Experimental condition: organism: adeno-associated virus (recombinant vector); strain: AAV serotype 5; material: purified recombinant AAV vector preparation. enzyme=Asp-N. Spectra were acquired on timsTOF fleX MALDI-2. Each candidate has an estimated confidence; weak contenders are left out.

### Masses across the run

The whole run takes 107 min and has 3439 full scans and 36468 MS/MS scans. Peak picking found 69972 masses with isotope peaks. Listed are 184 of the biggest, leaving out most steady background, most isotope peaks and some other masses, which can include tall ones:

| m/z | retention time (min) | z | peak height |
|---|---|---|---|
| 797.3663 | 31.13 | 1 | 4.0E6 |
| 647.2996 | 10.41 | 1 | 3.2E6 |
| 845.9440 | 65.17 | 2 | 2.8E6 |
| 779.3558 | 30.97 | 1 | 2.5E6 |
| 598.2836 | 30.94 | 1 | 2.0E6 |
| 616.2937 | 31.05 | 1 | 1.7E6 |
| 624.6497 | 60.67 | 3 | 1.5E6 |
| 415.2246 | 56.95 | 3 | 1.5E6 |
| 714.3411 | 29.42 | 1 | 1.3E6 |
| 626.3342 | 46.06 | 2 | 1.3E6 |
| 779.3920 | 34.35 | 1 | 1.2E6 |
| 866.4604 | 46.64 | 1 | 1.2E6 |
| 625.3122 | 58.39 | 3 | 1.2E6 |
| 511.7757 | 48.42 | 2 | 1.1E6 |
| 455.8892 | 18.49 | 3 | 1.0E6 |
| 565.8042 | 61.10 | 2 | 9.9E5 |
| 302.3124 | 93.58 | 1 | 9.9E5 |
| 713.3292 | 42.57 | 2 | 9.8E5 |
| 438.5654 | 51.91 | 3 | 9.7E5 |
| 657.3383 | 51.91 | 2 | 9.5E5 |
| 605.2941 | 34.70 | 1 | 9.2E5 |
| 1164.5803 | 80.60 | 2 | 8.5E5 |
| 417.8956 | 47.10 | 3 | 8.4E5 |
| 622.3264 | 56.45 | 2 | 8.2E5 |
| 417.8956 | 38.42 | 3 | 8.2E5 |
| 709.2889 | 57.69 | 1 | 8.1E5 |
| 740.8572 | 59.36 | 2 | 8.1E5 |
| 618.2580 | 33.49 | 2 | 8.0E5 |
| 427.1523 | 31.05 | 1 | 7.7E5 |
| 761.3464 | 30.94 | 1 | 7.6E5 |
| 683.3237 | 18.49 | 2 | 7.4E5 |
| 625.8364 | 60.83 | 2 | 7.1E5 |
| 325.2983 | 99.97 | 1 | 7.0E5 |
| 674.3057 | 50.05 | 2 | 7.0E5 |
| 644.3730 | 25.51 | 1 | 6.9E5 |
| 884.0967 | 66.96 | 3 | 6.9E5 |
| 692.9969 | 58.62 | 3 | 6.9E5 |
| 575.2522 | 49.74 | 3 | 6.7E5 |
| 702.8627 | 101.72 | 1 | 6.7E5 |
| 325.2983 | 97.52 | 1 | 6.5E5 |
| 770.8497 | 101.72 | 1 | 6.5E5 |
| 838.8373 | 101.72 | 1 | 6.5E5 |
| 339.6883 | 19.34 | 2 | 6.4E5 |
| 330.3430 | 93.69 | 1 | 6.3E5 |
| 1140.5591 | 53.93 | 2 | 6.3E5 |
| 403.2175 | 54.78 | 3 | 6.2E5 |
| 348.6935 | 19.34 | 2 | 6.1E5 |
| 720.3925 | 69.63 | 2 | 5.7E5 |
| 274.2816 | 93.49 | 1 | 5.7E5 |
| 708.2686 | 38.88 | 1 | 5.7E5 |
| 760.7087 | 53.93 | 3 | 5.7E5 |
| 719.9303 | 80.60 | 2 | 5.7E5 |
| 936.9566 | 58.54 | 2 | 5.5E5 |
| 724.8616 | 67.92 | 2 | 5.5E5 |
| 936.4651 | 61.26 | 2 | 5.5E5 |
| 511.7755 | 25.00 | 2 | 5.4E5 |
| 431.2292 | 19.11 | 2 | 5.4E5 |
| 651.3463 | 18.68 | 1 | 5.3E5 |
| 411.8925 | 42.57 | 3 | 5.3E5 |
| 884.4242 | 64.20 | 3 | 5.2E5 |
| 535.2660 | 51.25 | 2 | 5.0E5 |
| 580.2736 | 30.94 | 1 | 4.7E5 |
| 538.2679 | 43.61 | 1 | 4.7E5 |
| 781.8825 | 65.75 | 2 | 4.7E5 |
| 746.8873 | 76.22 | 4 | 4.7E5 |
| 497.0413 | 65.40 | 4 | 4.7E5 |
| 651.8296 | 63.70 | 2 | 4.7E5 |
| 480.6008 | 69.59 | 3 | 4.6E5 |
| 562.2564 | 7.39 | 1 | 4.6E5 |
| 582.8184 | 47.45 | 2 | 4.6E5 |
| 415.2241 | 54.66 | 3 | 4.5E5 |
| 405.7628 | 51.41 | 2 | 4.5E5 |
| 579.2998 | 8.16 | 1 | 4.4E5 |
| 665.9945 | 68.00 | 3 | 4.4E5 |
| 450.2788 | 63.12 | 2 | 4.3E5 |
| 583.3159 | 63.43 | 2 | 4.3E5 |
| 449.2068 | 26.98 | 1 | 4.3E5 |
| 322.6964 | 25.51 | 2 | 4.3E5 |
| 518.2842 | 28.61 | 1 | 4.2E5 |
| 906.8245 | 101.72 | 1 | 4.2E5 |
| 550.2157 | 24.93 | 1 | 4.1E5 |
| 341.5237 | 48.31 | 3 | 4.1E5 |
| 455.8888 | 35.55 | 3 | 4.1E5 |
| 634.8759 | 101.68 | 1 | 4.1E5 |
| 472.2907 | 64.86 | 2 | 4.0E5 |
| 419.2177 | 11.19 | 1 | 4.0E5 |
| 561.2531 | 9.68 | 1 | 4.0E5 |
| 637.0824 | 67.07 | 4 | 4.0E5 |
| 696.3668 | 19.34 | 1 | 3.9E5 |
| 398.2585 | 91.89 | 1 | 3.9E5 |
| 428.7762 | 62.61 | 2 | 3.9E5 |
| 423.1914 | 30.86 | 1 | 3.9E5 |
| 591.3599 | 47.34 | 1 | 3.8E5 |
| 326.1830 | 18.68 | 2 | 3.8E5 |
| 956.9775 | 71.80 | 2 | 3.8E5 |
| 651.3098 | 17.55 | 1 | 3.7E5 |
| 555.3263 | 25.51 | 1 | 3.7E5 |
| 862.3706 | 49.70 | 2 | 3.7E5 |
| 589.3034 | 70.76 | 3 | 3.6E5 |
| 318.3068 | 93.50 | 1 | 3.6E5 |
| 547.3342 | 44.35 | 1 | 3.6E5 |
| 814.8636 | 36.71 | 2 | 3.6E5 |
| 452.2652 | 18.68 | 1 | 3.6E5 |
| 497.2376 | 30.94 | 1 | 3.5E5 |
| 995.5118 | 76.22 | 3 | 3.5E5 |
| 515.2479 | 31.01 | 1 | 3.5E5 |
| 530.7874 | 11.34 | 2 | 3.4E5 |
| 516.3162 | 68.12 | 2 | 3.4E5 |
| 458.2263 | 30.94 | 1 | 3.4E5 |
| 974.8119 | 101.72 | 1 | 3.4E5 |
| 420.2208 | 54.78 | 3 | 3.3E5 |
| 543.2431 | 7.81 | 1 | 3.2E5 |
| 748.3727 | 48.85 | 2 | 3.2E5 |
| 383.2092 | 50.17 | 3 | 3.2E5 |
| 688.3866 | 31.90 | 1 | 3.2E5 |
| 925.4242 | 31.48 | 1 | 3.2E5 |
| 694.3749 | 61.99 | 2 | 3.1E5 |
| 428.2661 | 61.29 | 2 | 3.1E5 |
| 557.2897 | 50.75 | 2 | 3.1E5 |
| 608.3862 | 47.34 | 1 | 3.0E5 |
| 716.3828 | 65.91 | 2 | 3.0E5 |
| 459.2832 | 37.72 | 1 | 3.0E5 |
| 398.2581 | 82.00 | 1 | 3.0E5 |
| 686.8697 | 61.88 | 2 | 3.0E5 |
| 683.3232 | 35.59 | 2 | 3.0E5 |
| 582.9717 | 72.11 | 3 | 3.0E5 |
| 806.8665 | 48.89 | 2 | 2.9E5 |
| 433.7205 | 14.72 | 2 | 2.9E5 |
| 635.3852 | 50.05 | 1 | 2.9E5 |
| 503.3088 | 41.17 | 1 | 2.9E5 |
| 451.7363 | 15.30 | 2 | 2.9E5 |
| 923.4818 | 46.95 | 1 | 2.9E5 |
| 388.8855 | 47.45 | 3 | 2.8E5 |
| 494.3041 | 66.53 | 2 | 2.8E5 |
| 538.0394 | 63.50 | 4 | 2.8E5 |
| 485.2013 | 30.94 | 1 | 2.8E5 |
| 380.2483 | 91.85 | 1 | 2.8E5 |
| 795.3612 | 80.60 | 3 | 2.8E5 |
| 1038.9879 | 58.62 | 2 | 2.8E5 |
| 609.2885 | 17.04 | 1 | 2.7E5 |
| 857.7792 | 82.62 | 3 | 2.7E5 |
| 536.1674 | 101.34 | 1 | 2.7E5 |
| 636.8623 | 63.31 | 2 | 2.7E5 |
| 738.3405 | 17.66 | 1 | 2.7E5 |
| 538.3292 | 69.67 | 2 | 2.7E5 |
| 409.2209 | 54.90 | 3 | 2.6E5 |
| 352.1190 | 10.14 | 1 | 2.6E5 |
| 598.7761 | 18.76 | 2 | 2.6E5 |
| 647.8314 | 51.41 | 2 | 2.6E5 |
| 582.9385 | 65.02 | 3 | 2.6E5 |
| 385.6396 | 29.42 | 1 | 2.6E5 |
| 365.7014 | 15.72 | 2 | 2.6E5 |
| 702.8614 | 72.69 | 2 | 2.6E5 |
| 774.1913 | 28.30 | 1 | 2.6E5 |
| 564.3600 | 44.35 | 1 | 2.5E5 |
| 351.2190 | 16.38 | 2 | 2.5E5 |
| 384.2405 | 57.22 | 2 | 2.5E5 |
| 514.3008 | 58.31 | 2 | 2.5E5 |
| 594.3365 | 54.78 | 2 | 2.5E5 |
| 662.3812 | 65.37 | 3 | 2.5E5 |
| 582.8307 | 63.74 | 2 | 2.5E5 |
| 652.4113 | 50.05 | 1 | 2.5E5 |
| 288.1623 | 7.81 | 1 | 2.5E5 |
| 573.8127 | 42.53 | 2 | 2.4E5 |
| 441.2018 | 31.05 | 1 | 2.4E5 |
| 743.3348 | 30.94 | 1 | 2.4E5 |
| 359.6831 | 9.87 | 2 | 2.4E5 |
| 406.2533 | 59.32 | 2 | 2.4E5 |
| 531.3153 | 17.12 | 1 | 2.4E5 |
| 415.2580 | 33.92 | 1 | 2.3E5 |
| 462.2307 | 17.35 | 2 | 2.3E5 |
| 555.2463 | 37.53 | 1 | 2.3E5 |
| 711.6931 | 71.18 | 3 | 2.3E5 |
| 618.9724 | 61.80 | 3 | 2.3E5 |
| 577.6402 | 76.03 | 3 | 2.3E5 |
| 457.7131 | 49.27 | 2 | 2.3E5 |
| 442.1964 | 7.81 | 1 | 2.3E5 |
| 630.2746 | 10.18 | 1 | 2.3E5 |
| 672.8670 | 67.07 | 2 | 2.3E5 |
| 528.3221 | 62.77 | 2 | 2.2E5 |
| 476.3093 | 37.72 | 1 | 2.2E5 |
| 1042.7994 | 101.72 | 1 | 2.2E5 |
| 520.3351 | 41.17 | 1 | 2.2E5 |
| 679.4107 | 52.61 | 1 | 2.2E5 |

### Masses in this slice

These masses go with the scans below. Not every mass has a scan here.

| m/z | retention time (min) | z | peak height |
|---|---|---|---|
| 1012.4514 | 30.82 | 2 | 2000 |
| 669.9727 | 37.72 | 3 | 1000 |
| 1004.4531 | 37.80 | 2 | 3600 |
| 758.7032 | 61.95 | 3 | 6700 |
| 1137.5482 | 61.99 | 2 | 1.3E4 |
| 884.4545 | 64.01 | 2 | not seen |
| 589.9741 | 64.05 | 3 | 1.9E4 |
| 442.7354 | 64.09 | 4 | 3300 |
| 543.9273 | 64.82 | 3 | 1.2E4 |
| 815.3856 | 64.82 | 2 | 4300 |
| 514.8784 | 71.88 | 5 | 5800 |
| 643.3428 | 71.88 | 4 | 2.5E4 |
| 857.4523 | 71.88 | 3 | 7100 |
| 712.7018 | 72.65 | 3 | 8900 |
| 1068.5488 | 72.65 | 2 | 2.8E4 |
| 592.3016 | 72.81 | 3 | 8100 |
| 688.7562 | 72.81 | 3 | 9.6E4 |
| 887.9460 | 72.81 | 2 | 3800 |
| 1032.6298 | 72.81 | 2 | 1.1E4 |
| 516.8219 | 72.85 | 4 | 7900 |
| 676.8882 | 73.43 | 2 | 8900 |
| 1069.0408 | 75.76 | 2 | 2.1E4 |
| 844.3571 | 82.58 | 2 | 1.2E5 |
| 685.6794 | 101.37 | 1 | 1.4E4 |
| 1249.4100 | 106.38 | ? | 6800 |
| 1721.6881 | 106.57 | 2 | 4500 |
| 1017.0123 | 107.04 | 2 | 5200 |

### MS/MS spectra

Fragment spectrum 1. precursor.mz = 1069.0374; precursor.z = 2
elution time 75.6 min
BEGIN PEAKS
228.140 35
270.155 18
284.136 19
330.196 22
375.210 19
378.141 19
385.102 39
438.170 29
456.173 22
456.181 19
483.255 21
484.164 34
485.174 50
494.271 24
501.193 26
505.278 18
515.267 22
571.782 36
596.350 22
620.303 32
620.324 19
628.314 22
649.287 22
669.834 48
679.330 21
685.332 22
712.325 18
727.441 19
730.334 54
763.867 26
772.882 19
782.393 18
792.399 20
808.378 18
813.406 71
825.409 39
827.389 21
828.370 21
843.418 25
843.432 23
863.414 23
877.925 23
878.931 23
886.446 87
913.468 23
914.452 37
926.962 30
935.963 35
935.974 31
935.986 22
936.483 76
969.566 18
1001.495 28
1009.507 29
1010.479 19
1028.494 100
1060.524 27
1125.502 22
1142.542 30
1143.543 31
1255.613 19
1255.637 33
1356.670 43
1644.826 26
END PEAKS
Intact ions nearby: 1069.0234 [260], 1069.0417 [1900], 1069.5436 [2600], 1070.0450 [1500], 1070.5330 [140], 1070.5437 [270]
Peak labels: 501.19 b5, 730.33 b7, 843.42 b8, 914.45 b9, 1028.49 b10, 1142.54 b11, 571.78 b11 2+, 1255.64 b12, 628.31 b12 2+, 1356.67 b13, 772.88 b15 2+, 886.45 b17 2+, 935.97 b18 2+, 1009.51 b19 2+, 385.10 b4-NH3, 484.16 b5-NH3, 712.33 b7-H2O, 825.41 b8-H2O, 1010.48 b10-H2O, 1125.50 b11-NH3, 669.83 b13-H2O 2+, 763.87 b15-H2O 2+, 813.41 b16-H2O 2+, 877.93 b17-NH3 2+, 926.96 b18-H2O 2+, 1060.52 p-NH3 2+, 1143.54 b11 isotope
Proposed sequence: DNN[Deamidated]GVKTIANNLTSTVQVFT - 0.50; alternatively DN[Deamidated]NGVKTIANNLTSTVQVFT - 0.45
The peaks do not settle the modification site.

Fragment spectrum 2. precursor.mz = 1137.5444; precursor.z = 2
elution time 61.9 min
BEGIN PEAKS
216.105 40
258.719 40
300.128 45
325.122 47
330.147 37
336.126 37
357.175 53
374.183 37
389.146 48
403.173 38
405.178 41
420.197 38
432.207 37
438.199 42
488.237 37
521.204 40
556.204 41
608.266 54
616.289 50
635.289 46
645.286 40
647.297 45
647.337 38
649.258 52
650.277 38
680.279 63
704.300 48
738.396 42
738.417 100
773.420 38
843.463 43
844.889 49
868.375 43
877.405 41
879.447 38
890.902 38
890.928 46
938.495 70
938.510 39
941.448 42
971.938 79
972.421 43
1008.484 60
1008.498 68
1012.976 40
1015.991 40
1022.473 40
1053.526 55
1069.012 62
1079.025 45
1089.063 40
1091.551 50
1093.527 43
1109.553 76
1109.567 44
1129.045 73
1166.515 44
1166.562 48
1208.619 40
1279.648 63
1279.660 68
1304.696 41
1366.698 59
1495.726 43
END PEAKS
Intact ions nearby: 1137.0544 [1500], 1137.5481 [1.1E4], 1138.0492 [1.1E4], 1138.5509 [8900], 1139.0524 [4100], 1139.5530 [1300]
Peak labels: 738.42 y6, 938.50 y8, 1109.55 y10, 1208.62 y11, 1279.66 y12, 1366.70 y13, 1495.73 y14, 1015.99 y19 2+, 357.18 b4, 616.29 b7, 971.94 b19 2+, 1091.55 y10-H2O, 1069.01 b21-H2O 2+, 1129.05 p-NH3 2+
Proposed sequence: DGALTGTYESAVGNAESRYVLT - 0.99

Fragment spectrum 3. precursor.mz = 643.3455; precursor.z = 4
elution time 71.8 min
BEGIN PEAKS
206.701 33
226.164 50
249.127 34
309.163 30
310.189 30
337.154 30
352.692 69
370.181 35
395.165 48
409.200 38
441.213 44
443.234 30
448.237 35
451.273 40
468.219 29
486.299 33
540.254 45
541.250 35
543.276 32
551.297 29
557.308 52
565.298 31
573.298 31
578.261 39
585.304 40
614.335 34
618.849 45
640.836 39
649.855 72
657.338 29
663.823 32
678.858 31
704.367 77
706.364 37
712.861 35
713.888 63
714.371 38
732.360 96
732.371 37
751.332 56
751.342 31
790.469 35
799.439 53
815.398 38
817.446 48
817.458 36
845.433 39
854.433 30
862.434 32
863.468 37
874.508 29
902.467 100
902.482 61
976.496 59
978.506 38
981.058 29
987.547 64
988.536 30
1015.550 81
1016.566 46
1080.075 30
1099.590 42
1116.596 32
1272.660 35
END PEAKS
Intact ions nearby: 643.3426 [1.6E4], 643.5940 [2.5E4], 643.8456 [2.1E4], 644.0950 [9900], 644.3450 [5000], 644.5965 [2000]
Peak labels: 540.25 y4, 751.34 y6, 976.50 y8, 649.86 y11 2+, 713.89 y13 2+, 863.47 y16 2+, 585.30 b5, 732.37 b6, 902.47 b8, 1015.55 b9, 1272.66 b12, 1080.08 b20 2+, 395.17 y3-NH3, 714.37 b6-H2O, 443.23 b8-NH3 2+, 557.31 a5, 468.22 internal PNQQ
Proposed sequence: EGLREFLGLEAGPPKPKPNQQHQ - 0.99

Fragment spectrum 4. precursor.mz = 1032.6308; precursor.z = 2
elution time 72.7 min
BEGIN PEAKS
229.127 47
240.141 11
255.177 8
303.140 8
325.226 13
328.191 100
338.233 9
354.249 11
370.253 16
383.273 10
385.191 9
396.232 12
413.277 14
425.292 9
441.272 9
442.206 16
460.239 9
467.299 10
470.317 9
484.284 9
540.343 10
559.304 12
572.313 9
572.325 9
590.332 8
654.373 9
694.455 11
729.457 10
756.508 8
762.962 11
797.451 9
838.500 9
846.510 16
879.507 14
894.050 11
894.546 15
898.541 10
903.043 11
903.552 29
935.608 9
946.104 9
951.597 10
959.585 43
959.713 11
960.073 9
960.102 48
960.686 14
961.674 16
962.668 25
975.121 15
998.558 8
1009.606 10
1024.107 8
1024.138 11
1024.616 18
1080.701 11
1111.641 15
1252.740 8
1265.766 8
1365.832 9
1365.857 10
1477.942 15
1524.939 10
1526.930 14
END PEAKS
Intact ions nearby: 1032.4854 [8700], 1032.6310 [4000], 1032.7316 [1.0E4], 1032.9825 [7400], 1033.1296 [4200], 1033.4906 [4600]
Peak labels: 1524.94 y14, 762.96 y14 2+, 975.12 y18 2+, 328.19 b3, 441.27 b4, 540.34 b5, 654.37 b7, 998.56 b10, 1111.64 b11, 846.51 b16 2+, 903.04 b17 2+, 959.59 b18 2+, 894.05 b17-H2O 2+, 894.55 b17-NH3 2+, 413.28 a4, 1024.11 p-NH3 2+, 694.46 internal PKVQKL, 1024.62 p-NH3 2+ isotope
Proposed sequence: DLVLVGGSTRIPKVQKLLQ - 0.90; alternatively DIVLVGGSTRIPKVQKLLQ - 0.05
I/L variants: identical fragment masses.

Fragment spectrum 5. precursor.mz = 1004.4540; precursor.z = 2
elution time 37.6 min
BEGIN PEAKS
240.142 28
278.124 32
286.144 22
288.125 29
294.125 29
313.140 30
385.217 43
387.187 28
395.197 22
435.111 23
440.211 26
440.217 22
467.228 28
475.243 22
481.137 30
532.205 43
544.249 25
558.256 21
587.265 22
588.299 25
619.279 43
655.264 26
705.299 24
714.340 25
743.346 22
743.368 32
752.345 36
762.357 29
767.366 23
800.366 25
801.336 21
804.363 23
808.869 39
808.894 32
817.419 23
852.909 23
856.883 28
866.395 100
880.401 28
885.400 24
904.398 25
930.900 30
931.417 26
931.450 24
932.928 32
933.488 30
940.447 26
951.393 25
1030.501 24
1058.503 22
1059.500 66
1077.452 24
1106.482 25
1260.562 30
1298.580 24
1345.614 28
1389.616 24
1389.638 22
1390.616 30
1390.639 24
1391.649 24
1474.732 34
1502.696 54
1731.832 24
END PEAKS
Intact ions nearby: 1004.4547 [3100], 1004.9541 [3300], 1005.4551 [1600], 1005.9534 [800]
Peak labels: 619.28 y5, 1077.45 y9, 286.14 b3, 387.19 b4, 587.27 b6, 743.37 b7, 931.45 b9, 1059.50 b10, 1260.56 b12, 1389.62 b13, 1502.70 b14, 808.87 b15 2+, 931.42 b17 2+, 440.21 b5-H2O, 743.35 b14-NH3 2+, 800.37 b15-NH3 2+, 856.88 b16-H2O 2+, 1390.62 b13 isotope
Proposed sequence: DGLTAERTSQNSELNNMQ - 0.99

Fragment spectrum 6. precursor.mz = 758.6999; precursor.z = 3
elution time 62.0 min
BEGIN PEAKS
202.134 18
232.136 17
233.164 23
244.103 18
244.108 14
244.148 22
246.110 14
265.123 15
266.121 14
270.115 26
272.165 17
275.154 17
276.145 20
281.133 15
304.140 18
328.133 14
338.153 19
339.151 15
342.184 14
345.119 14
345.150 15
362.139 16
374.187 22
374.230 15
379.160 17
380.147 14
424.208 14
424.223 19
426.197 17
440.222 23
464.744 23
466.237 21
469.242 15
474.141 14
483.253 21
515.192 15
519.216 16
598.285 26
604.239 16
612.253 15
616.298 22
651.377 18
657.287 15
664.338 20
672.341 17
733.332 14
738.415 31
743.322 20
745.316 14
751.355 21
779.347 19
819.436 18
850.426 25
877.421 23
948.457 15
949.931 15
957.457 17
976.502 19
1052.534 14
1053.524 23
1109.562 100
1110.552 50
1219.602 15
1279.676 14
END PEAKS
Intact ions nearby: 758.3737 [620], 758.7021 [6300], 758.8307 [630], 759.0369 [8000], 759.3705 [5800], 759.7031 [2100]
The same neutral mass as scan 2, at another charge and at about the same time. Shared peaks include scan 2's b7, y6, y10 and y12.
Peak labels: 651.38 y5, 738.42 y6, 1052.53 y9, 1109.56 y10, 1279.68 y12, 616.30 b7, 779.35 b8, 850.43 y7-NH3, 440.22 b5-H2O, 598.29 b7-H2O, 380.15 internal YES
Proposed sequence: DGALTGTYESAVGNAESRYVLT - 0.90

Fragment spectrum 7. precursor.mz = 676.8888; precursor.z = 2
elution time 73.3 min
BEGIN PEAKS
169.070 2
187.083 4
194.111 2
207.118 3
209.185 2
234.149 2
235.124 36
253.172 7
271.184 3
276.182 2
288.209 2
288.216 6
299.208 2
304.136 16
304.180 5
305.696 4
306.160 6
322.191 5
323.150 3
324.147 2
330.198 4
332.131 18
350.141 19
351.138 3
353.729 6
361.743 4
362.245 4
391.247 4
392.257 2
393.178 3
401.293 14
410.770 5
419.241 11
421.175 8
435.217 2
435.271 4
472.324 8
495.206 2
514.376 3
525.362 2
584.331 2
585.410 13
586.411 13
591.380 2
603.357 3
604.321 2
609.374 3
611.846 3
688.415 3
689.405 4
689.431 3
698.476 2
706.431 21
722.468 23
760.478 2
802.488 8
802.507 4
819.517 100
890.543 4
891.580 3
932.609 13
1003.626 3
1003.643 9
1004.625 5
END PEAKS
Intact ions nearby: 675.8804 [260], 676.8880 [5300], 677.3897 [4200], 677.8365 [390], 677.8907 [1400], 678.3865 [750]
Peak labels: 288.21 y2, 401.29 y3, 514.38 y4, 585.41 y5, 722.47 y6, 361.74 y6 2+, 819.52 y7, 932.61 y8, 1003.64 y9, 350.14 b3, 421.18 b4, 802.49 y7-NH3, 332.13 b3-H2O, 393.18 a4, 306.16 internal PHA, 322.19 internal HAI, 419.24 internal ALPH, 435.27 internal HAIL
Proposed sequence: EGYALPHAILRL - 0.99

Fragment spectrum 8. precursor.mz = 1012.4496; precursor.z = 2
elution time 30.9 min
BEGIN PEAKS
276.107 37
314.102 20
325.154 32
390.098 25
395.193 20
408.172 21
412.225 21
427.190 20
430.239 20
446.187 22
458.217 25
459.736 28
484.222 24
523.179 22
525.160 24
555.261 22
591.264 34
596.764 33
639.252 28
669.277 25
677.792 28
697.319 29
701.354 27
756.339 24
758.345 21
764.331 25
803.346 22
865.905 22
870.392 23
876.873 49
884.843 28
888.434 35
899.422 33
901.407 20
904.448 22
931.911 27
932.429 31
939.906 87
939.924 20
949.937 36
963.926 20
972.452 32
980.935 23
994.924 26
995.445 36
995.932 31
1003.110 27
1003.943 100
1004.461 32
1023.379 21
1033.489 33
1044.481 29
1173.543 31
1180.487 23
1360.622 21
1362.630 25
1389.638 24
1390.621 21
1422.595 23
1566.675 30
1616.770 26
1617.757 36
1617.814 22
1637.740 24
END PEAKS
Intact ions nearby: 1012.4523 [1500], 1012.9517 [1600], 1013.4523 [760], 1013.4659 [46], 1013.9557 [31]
Peak labels: 764.33 y6, 1180.49 y10, 1566.68 y13, 1637.74 y14, 458.22 b5, 1173.54 b11, 1389.64 b13, 1616.77 b15, 865.91 b16 2+, 901.41 y8-CH4SO, 1003.94 p-NH3 2+
Proposed sequence: DGLTAERTSQNSELNNM[Oxidation]Q - 0.90

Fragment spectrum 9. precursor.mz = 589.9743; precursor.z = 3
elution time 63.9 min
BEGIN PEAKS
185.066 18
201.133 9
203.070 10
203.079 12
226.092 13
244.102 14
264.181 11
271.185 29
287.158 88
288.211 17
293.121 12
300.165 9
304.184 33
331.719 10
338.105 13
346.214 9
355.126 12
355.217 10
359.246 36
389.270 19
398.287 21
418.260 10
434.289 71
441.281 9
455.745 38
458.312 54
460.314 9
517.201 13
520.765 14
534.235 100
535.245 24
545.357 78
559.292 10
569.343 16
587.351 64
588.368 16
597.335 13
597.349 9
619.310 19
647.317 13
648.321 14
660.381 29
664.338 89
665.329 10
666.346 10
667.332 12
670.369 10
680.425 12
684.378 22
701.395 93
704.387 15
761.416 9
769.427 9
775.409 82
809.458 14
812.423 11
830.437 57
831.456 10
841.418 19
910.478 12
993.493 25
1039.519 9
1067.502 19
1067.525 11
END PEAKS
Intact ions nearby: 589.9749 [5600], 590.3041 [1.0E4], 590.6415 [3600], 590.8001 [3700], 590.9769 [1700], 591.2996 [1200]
Peak labels: 359.25 y3, 458.31 y4, 587.35 y5, 701.40 y6, 830.44 y7, 993.49 y8, 769.43 y12 2+, 534.24 b4, 647.32 b5, 775.41 b6, 1067.53 b8, 441.28 y4-NH3, 569.34 y5-H2O, 684.38 y6-NH3, 812.42 y7-H2O, 517.20 b4-NH3, 1039.52 a8, 398.29 internal RLK, 545.36 internal FRLK
Proposed sequence: DDFRLKYENEVALR - 0.99

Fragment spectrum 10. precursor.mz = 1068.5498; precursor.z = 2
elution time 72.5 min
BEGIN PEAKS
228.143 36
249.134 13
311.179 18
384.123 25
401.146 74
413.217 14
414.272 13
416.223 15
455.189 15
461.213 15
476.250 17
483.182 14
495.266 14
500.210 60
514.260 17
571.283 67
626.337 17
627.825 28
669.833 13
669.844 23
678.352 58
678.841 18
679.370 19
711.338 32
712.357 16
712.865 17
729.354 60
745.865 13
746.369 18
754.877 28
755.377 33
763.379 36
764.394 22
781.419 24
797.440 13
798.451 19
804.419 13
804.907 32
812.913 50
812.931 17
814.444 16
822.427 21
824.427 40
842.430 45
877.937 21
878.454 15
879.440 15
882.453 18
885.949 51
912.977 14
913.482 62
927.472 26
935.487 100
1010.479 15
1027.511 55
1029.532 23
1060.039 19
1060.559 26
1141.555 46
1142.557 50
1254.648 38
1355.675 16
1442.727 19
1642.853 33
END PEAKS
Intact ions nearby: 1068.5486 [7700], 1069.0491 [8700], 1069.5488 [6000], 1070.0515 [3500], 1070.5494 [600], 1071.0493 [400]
Peak labels: 781.42 y7, 882.45 y8, 401.15 b4, 500.21 b5, 729.35 b7, 842.43 b8, 913.48 b9, 1027.51 b10, 514.26 b10 2+, 1141.56 b11, 571.28 b11 2+, 1254.65 b12, 627.83 b12 2+, 1355.68 b13, 678.35 b13 2+, 1442.73 b14, 1642.85 b16, 885.95 b17 2+, 935.49 b18 2+, 476.25 y4-H2O, 764.39 y7-NH3, 483.18 b5-NH3, 711.34 b7-H2O, 824.43 b8-H2O, 1010.48 b10-NH3, 669.83 b13-NH3 2+, 712.87 b14-H2O 2+, 763.38 b15-H2O 2+, 812.91 b16-H2O 2+, 814.44 a8, 1060.04 p-NH3 2+, 413.22 internal IANN, 414.27 internal KTIA, 1142.56 b11 isotope
Proposed sequence: DNNGVKTIANNLTSTVQVFT - 0.99

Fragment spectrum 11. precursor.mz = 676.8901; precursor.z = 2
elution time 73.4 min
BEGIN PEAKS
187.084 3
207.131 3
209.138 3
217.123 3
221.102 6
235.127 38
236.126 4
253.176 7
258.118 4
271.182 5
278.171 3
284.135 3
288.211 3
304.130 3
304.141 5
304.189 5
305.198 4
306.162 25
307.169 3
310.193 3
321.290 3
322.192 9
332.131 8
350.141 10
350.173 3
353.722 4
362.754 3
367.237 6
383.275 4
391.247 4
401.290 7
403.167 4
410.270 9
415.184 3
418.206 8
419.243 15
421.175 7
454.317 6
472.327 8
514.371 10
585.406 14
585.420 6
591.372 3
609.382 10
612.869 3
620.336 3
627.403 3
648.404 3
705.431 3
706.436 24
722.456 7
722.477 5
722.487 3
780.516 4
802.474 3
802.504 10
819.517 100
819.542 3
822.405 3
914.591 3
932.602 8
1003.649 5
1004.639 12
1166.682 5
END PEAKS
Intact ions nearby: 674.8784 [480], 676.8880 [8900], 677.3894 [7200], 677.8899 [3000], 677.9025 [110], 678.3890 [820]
Same precursor as scan 7 and at about the same time. The peaks in common include scan 7's b4, y3, y4, y5, y6, y7, y8 and y9.
Peak labels: 401.29 y3, 514.37 y4, 585.41 y5, 722.48 y6, 819.52 y7, 410.27 y7 2+, 932.60 y8, 1003.65 y9, 1166.68 y10, 350.14 b3, 421.18 b4, 271.18 y2-NH3, 705.43 y6-NH3, 802.50 y7-NH3, 332.13 b3-H2O, 403.17 b4-H2O, 322.19 internal HAI, 419.24 internal ALPH, 454.32 internal AILR
Proposed sequence: EGYALPHAILRL - 0.99

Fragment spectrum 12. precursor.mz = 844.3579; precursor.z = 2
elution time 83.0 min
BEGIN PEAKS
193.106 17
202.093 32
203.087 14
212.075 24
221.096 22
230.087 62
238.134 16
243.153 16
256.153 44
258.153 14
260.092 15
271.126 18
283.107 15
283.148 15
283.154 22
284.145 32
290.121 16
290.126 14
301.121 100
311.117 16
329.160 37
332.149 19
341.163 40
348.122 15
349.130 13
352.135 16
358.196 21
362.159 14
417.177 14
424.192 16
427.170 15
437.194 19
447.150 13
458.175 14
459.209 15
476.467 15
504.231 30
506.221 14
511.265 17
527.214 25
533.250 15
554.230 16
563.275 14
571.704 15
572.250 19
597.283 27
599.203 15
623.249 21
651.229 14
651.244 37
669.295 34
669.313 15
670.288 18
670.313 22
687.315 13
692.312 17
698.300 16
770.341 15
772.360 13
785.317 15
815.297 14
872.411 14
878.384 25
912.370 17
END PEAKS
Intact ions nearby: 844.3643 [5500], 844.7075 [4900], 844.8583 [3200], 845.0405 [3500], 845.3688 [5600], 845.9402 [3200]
Peak labels: 572.25 y4, 669.30 y5, 770.34 y6, 283.11 b3-H2O, 447.15 b4-NH3, 651.24 b6-NH3
Proposed sequence: DNAYFGYSTPWGYF - 0.60

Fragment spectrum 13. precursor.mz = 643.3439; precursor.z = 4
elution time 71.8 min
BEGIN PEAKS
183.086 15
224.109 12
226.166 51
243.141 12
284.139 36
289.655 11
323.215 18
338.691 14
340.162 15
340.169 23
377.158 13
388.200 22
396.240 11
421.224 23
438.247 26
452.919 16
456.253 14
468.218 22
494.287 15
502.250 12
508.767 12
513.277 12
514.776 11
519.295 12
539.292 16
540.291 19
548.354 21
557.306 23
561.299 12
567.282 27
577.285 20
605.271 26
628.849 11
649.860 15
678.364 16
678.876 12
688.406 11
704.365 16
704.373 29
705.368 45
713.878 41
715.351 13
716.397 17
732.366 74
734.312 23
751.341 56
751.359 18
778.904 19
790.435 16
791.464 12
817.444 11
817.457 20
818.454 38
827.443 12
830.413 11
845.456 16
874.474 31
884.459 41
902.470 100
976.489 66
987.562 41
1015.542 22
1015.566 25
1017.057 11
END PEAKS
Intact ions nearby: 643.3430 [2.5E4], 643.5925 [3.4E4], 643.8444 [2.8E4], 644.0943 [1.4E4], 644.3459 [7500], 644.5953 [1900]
The same precursor as scan 3 and at about the same time. Recurring here: that scan's b6, b8, b9, y6, y8, y11 2+ and y13 2+.
Peak labels: 284.14 y2, 751.34 y6, 976.49 y8, 649.86 y11 2+, 678.36 y12 2+, 713.88 y13 2+, 456.25 b4, 732.37 b6, 845.46 b7, 902.47 b8, 1015.57 b9, 734.31 y6-NH3, 705.37 y13-NH3 2+, 438.25 b4-H2O, 567.28 b5-H2O, 715.35 b6-NH3, 827.44 b7-H2O, 884.46 b8-H2O, 704.37 a6, 817.46 a7, 874.47 a8, 987.56 a9, 340.16 internal PNQ, 468.22 internal PNQQ, 548.35 internal PPKPK
Proposed sequence: EGLREFLGLEAGPPKPKPNQQHQ - 0.99

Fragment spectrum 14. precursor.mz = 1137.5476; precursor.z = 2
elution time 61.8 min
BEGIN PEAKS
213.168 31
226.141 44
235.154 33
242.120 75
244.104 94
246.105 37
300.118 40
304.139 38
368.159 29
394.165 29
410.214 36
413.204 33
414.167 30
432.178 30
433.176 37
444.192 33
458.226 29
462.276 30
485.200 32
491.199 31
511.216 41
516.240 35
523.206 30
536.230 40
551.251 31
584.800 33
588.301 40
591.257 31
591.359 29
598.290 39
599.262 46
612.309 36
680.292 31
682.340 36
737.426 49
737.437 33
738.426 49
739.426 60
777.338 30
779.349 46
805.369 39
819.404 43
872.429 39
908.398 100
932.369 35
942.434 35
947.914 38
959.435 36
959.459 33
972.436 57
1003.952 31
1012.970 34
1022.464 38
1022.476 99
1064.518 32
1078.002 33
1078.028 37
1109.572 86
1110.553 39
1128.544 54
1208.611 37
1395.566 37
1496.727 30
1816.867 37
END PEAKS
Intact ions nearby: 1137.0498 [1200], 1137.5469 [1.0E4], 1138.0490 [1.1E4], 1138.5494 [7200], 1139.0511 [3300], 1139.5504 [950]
The same neutral mass as scan 6, at another charge and at about the same time. The peaks in common include scan 6's b8, y6 and y10.
Peak labels: 738.43 y6, 1109.57 y10, 1208.61 y11, 1816.87 y17, 959.46 y18 2+, 458.23 b5, 779.35 b8, 908.40 b9, 1078.03 b21 2+, 598.29 b7-H2O, 1012.97 b20-NH3 2+, 1128.54 p-H2O 2+
Proposed sequence: DGALTGTYESAVGNAESRYVLT - 0.90

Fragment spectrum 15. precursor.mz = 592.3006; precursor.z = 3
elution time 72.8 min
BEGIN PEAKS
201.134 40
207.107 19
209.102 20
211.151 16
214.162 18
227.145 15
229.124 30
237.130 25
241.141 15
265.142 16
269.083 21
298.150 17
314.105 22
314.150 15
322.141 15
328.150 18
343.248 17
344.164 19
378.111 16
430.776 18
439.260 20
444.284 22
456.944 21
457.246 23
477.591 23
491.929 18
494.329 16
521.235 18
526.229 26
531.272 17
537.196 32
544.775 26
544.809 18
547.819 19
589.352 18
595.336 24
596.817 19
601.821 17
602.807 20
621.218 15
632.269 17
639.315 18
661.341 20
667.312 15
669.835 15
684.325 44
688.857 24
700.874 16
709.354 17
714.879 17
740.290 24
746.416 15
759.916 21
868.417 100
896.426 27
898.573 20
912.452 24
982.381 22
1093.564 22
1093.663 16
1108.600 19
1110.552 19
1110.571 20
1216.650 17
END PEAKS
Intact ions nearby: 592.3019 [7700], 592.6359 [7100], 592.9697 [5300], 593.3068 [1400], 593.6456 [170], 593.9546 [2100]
Peak labels: 547.82 y10 2+, 378.11 b3, 322.14 y3-H2O, 661.34 b11-NH3 2+
Proposed sequence: DIC[+45.9877]FRTLKLTTPTYG - 0.60

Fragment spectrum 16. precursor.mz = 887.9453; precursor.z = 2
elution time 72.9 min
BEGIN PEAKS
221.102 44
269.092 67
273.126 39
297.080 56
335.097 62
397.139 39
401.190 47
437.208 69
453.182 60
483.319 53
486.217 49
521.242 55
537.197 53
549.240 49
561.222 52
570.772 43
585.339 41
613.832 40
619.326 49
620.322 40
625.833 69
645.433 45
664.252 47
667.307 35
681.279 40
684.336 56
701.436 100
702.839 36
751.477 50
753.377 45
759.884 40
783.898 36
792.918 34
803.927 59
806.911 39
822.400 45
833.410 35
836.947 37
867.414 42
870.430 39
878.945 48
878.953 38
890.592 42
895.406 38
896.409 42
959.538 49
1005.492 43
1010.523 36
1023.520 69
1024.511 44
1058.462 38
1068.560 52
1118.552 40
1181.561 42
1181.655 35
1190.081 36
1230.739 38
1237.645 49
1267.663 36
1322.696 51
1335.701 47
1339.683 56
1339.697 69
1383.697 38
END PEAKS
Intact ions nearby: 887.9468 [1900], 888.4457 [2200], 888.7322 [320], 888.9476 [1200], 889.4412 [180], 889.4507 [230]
Peak labels: 437.21 y4, 681.28 b5, 895.41 b7, 1023.52 b8, 1237.65 b10, 619.33 b10 2+, 664.25 b5-NH3, 1005.49 b8-H2O, 759.88 b13-H2O 2+, 878.95 p-H2O 2+, 896.41 b7 isotope
Proposed sequence: DIC[+45.9877]FRTLKLTTPTYG - 0.90

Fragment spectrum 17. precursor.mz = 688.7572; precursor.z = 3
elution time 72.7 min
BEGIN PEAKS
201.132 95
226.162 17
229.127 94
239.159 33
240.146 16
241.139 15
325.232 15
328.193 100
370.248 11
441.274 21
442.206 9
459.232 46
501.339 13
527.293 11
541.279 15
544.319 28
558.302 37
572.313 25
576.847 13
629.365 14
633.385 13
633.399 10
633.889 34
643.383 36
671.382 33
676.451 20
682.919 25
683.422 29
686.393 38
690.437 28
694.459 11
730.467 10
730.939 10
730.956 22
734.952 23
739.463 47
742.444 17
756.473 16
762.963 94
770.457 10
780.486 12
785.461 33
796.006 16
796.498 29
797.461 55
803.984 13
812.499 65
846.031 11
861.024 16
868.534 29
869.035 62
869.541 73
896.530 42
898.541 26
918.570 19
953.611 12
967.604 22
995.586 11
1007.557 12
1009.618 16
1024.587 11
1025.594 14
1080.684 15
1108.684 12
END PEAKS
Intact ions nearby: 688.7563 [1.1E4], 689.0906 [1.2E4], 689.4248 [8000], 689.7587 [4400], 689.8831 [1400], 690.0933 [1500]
The same neutral mass as scan 4, at another charge and at about the same time. Shared peaks include scan 4's b3, b4 and y14 2+.
Peak labels: 501.34 y4, 953.61 y8, 762.96 y14 2+, 812.50 y15 2+, 869.04 y16 2+, 918.57 y17 2+, 328.19 b3, 441.27 b4, 803.98 y15-NH3 2+, 694.46 internal PKVQKL, 869.54 y16 2+ isotope
Proposed sequence: DLVLVGGSTRIPKVQKLLQ - 0.85; alternatively DIVLVGGSTRIPKVQKLLQ - 0.05
I/L variants: identical fragment masses.

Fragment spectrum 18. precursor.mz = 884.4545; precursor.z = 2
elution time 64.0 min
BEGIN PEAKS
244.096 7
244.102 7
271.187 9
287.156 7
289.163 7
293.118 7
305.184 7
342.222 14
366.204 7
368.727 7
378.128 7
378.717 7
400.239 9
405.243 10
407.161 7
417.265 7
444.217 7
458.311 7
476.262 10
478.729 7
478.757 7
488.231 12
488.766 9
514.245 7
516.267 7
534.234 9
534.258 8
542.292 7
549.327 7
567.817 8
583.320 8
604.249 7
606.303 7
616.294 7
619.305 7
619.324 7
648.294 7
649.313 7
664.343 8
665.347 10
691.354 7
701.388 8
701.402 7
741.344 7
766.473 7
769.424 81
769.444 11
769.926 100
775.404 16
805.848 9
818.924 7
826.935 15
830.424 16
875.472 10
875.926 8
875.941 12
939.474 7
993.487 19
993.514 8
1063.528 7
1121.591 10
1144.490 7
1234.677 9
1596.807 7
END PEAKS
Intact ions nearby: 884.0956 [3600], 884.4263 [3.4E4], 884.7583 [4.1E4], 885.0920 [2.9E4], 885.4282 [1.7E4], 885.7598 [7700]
Same neutral mass as scan 9, in a different charge state and at about the same time. Recurring here: that scan's b4, b6, y4, y6, y7, y8 and y12 2+.
Peak labels: 458.31 y4, 701.39 y6, 830.42 y7, 993.49 y8, 1121.59 y9, 1234.68 y10, 769.42 y12 2+, 826.94 y13 2+, 378.13 b3, 534.23 b4, 775.40 b6, 534.26 b8 2+, 875.94 p-NH3 2+, 769.93 y12 2+ isotope
Proposed sequence: DDFRLKYENEVALR - 0.99

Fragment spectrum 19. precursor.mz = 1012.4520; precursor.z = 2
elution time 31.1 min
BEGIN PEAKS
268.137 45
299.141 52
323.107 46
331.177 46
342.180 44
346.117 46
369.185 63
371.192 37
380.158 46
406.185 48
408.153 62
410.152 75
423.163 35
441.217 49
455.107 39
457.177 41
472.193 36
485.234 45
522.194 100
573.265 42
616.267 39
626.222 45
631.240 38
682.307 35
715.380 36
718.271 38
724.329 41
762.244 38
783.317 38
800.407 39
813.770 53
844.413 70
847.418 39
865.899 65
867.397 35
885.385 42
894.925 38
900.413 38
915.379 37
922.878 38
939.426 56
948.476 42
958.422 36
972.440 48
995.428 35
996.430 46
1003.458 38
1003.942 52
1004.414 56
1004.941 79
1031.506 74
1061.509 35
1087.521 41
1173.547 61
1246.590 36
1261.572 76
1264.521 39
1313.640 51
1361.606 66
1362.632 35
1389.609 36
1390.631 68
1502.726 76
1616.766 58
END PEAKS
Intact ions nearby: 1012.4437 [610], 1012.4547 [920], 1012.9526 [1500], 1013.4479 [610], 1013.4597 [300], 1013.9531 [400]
Same precursor as scan 8 and at about the same time. The peaks in common include that scan's b11, b13, b15 and b16 2+.
Peak labels: 408.15 y3, 522.19 y4, 844.41 b8, 1173.55 b11, 1389.61 b13, 1502.73 b14, 1616.77 b15, 865.90 b16 2+, 939.43 b17 2+, 1264.52 y11-NH3, 1003.46 p-H2O 2+, 1003.94 p-NH3 2+
Proposed sequence: DGLTAERTSQNSELNNM[Oxidation]Q - 0.90

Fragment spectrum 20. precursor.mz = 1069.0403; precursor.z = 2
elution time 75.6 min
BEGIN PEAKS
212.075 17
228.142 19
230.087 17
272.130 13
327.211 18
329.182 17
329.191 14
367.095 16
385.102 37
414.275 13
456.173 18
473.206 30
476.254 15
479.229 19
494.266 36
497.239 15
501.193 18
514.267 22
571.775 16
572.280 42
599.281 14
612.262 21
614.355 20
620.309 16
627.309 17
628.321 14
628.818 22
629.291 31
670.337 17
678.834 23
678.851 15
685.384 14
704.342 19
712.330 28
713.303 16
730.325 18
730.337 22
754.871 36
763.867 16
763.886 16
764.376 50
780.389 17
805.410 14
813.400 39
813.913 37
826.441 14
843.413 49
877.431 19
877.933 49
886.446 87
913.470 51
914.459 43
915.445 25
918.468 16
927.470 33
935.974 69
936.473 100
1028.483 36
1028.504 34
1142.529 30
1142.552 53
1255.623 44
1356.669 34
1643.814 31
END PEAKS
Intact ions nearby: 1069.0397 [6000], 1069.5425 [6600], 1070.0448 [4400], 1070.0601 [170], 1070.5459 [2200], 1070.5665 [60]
Relative to scan 10, this peptide measures about 0.98 Da heavier. Moved by the same mass: that scan's b5 to 501.19, b7 to 730.34, b8 to 843.41, b9 to 914.46, b10 to 1028.50.
Peak labels: 494.27 y4, 501.19 b5, 629.29 b6, 730.34 b7, 843.41 b8, 914.46 b9, 1028.50 b10, 1142.55 b11, 571.78 b11 2+, 1255.62 b12, 628.32 b12 2+, 1356.67 b13, 678.83 b13 2+, 1643.81 b16, 886.45 b17 2+, 935.97 b18 2+, 476.25 y4-H2O, 764.38 y7-NH3, 385.10 b4-NH3, 612.26 b6-NH3, 712.33 b7-H2O, 713.30 b7-NH3, 670.34 b13-NH3 2+, 763.87 b15-H2O 2+, 813.40 b16-H2O 2+, 813.91 b16-NH3 2+, 877.43 b17-H2O 2+, 877.93 b17-NH3 2+, 927.47 b18-NH3 2+, 329.18 internal NLT, 628.82 b12 2+ isotope, 936.47 b18 2+ isotope
Proposed sequence: DNN[Deamidated]GVKTIANNLTSTVQVFT - 0.50; alternatively DN[Deamidated]NGVKTIANNLTSTVQVFT - 0.45
The peaks do not settle the modification site.

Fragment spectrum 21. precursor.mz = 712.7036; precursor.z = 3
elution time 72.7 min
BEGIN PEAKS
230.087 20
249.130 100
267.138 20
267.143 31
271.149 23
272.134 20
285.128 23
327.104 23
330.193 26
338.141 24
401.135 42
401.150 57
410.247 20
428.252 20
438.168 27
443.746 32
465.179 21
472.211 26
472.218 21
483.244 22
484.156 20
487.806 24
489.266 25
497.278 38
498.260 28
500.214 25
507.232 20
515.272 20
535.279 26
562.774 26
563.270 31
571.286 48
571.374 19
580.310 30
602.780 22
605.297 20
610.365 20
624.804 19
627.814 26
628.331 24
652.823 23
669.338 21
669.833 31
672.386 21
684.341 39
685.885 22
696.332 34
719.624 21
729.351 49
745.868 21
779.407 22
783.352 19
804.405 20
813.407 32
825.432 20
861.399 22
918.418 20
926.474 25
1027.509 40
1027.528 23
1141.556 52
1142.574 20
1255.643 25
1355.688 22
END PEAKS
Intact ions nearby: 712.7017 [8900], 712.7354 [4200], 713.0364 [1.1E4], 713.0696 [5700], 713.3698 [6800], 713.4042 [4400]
The same neutral mass as scan 10, at another charge and at about the same time. Recurring here: scan 10's b4, b5, b7, b10, b11, b11 2+, b12 2+ and b13.
Peak labels: 267.14 y2, 401.14 b4, 500.21 b5, 729.35 b7, 1027.51 b10, 1141.56 b11, 571.29 b11 2+, 627.81 b12 2+, 1355.69 b13, 562.77 b11-NH3 2+, 669.34 b13-H2O 2+, 669.83 b13-NH3 2+, 813.41 b16-NH3 2+, 926.47 b18-H2O 2+, 472.21 a5, 428.25 internal TVQV, 563.27 b11-NH3 2+ isotope
Proposed sequence: DNNGVKTIANNLTSTVQVFT - 0.90

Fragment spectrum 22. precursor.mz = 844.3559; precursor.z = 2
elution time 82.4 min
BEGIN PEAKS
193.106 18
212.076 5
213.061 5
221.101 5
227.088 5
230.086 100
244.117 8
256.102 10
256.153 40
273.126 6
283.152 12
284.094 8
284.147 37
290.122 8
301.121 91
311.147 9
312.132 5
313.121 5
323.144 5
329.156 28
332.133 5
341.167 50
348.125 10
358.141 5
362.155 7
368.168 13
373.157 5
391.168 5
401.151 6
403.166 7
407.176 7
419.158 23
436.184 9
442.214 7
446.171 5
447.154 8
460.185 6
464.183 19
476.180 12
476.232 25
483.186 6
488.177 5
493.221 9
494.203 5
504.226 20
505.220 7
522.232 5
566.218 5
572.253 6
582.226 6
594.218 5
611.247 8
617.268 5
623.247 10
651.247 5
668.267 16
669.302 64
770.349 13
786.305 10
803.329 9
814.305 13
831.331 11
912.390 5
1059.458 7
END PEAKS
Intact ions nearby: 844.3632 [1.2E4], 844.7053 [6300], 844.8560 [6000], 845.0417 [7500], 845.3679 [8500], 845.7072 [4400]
Peak labels: 329.16 y2, 572.25 y4, 669.30 y5, 770.35 y6, 464.18 b4, 611.25 b5, 668.27 b6, 831.33 b7, 1059.46 y9-H2O, 446.17 b4-H2O, 447.15 b4-NH3, 594.22 b5-NH3, 651.25 b6-NH3, 814.31 b7-NH3, 436.18 a4, 504.23 internal PWGY
Proposed sequence: DNAYFGYSTPWGYF - 0.99

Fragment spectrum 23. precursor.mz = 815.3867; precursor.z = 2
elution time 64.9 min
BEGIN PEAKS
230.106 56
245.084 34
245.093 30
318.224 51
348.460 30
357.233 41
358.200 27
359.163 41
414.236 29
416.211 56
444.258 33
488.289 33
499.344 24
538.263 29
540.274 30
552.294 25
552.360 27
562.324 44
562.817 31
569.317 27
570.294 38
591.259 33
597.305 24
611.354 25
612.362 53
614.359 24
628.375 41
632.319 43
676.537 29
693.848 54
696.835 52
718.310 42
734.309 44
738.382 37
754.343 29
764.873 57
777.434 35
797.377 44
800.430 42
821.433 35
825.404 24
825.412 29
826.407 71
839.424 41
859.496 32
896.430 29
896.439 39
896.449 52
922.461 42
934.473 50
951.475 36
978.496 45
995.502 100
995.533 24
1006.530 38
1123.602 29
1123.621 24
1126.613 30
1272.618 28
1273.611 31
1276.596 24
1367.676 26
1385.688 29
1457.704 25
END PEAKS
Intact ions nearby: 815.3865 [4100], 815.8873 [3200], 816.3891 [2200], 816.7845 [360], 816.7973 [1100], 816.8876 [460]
Peak labels: 738.38 y6, 825.41 y7, 896.45 y8, 995.50 y9, 1123.60 y10, 1272.62 y11, 1385.69 y12, 734.31 b6, 978.50 y9-NH3, 1367.68 y12-H2O, 1273.61 b11-NH3
Proposed sequence: DELC[+45.9877]KVASLRETYG - 0.90

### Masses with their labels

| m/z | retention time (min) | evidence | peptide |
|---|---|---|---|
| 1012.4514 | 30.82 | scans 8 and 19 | DGLTAERTSQNSELNNM[Oxidation]Q |
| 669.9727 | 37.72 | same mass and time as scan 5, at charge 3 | DGLTAERTSQNSELNNMQ |
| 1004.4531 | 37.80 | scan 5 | DGLTAERTSQNSELNNMQ |
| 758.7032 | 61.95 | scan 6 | DGALTGTYESAVGNAESRYVLT |
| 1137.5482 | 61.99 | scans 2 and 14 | DGALTGTYESAVGNAESRYVLT |
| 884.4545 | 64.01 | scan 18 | DDFRLKYENEVALR |
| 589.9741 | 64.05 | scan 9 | DDFRLKYENEVALR |
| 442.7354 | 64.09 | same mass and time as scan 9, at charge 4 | DDFRLKYENEVALR |
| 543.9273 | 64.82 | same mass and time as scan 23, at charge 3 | DELC[+45.9877]KVASLRETYG |
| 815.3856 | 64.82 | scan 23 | DELC[+45.9877]KVASLRETYG |
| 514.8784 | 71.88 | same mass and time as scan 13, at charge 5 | EGLREFLGLEAGPPKPKPNQQHQ |
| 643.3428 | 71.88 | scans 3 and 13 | EGLREFLGLEAGPPKPKPNQQHQ |
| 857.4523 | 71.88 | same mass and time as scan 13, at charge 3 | EGLREFLGLEAGPPKPKPNQQHQ |
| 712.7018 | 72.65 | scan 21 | DNNGVKTIANNLTSTVQVFT |
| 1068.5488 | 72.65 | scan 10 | DNNGVKTIANNLTSTVQVFT |
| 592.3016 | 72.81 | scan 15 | DIC[+45.9877]FRTLKLTTPTYG (uncertain) |
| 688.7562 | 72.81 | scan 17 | DLVLVGGSTRIPKVQKLLQ |
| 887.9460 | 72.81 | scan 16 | DIC[+45.9877]FRTLKLTTPTYG |
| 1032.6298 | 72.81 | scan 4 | DLVLVGGSTRIPKVQKLLQ |
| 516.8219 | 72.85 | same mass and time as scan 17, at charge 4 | DLVLVGGSTRIPKVQKLLQ |
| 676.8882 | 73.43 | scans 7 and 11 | EGYALPHAILRL |
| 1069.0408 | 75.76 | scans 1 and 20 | DNN[Deamidated]GVKTIANNLTSTVQVFT (site uncertain) |
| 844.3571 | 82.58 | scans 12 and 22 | DNAYFGYSTPWGYF |
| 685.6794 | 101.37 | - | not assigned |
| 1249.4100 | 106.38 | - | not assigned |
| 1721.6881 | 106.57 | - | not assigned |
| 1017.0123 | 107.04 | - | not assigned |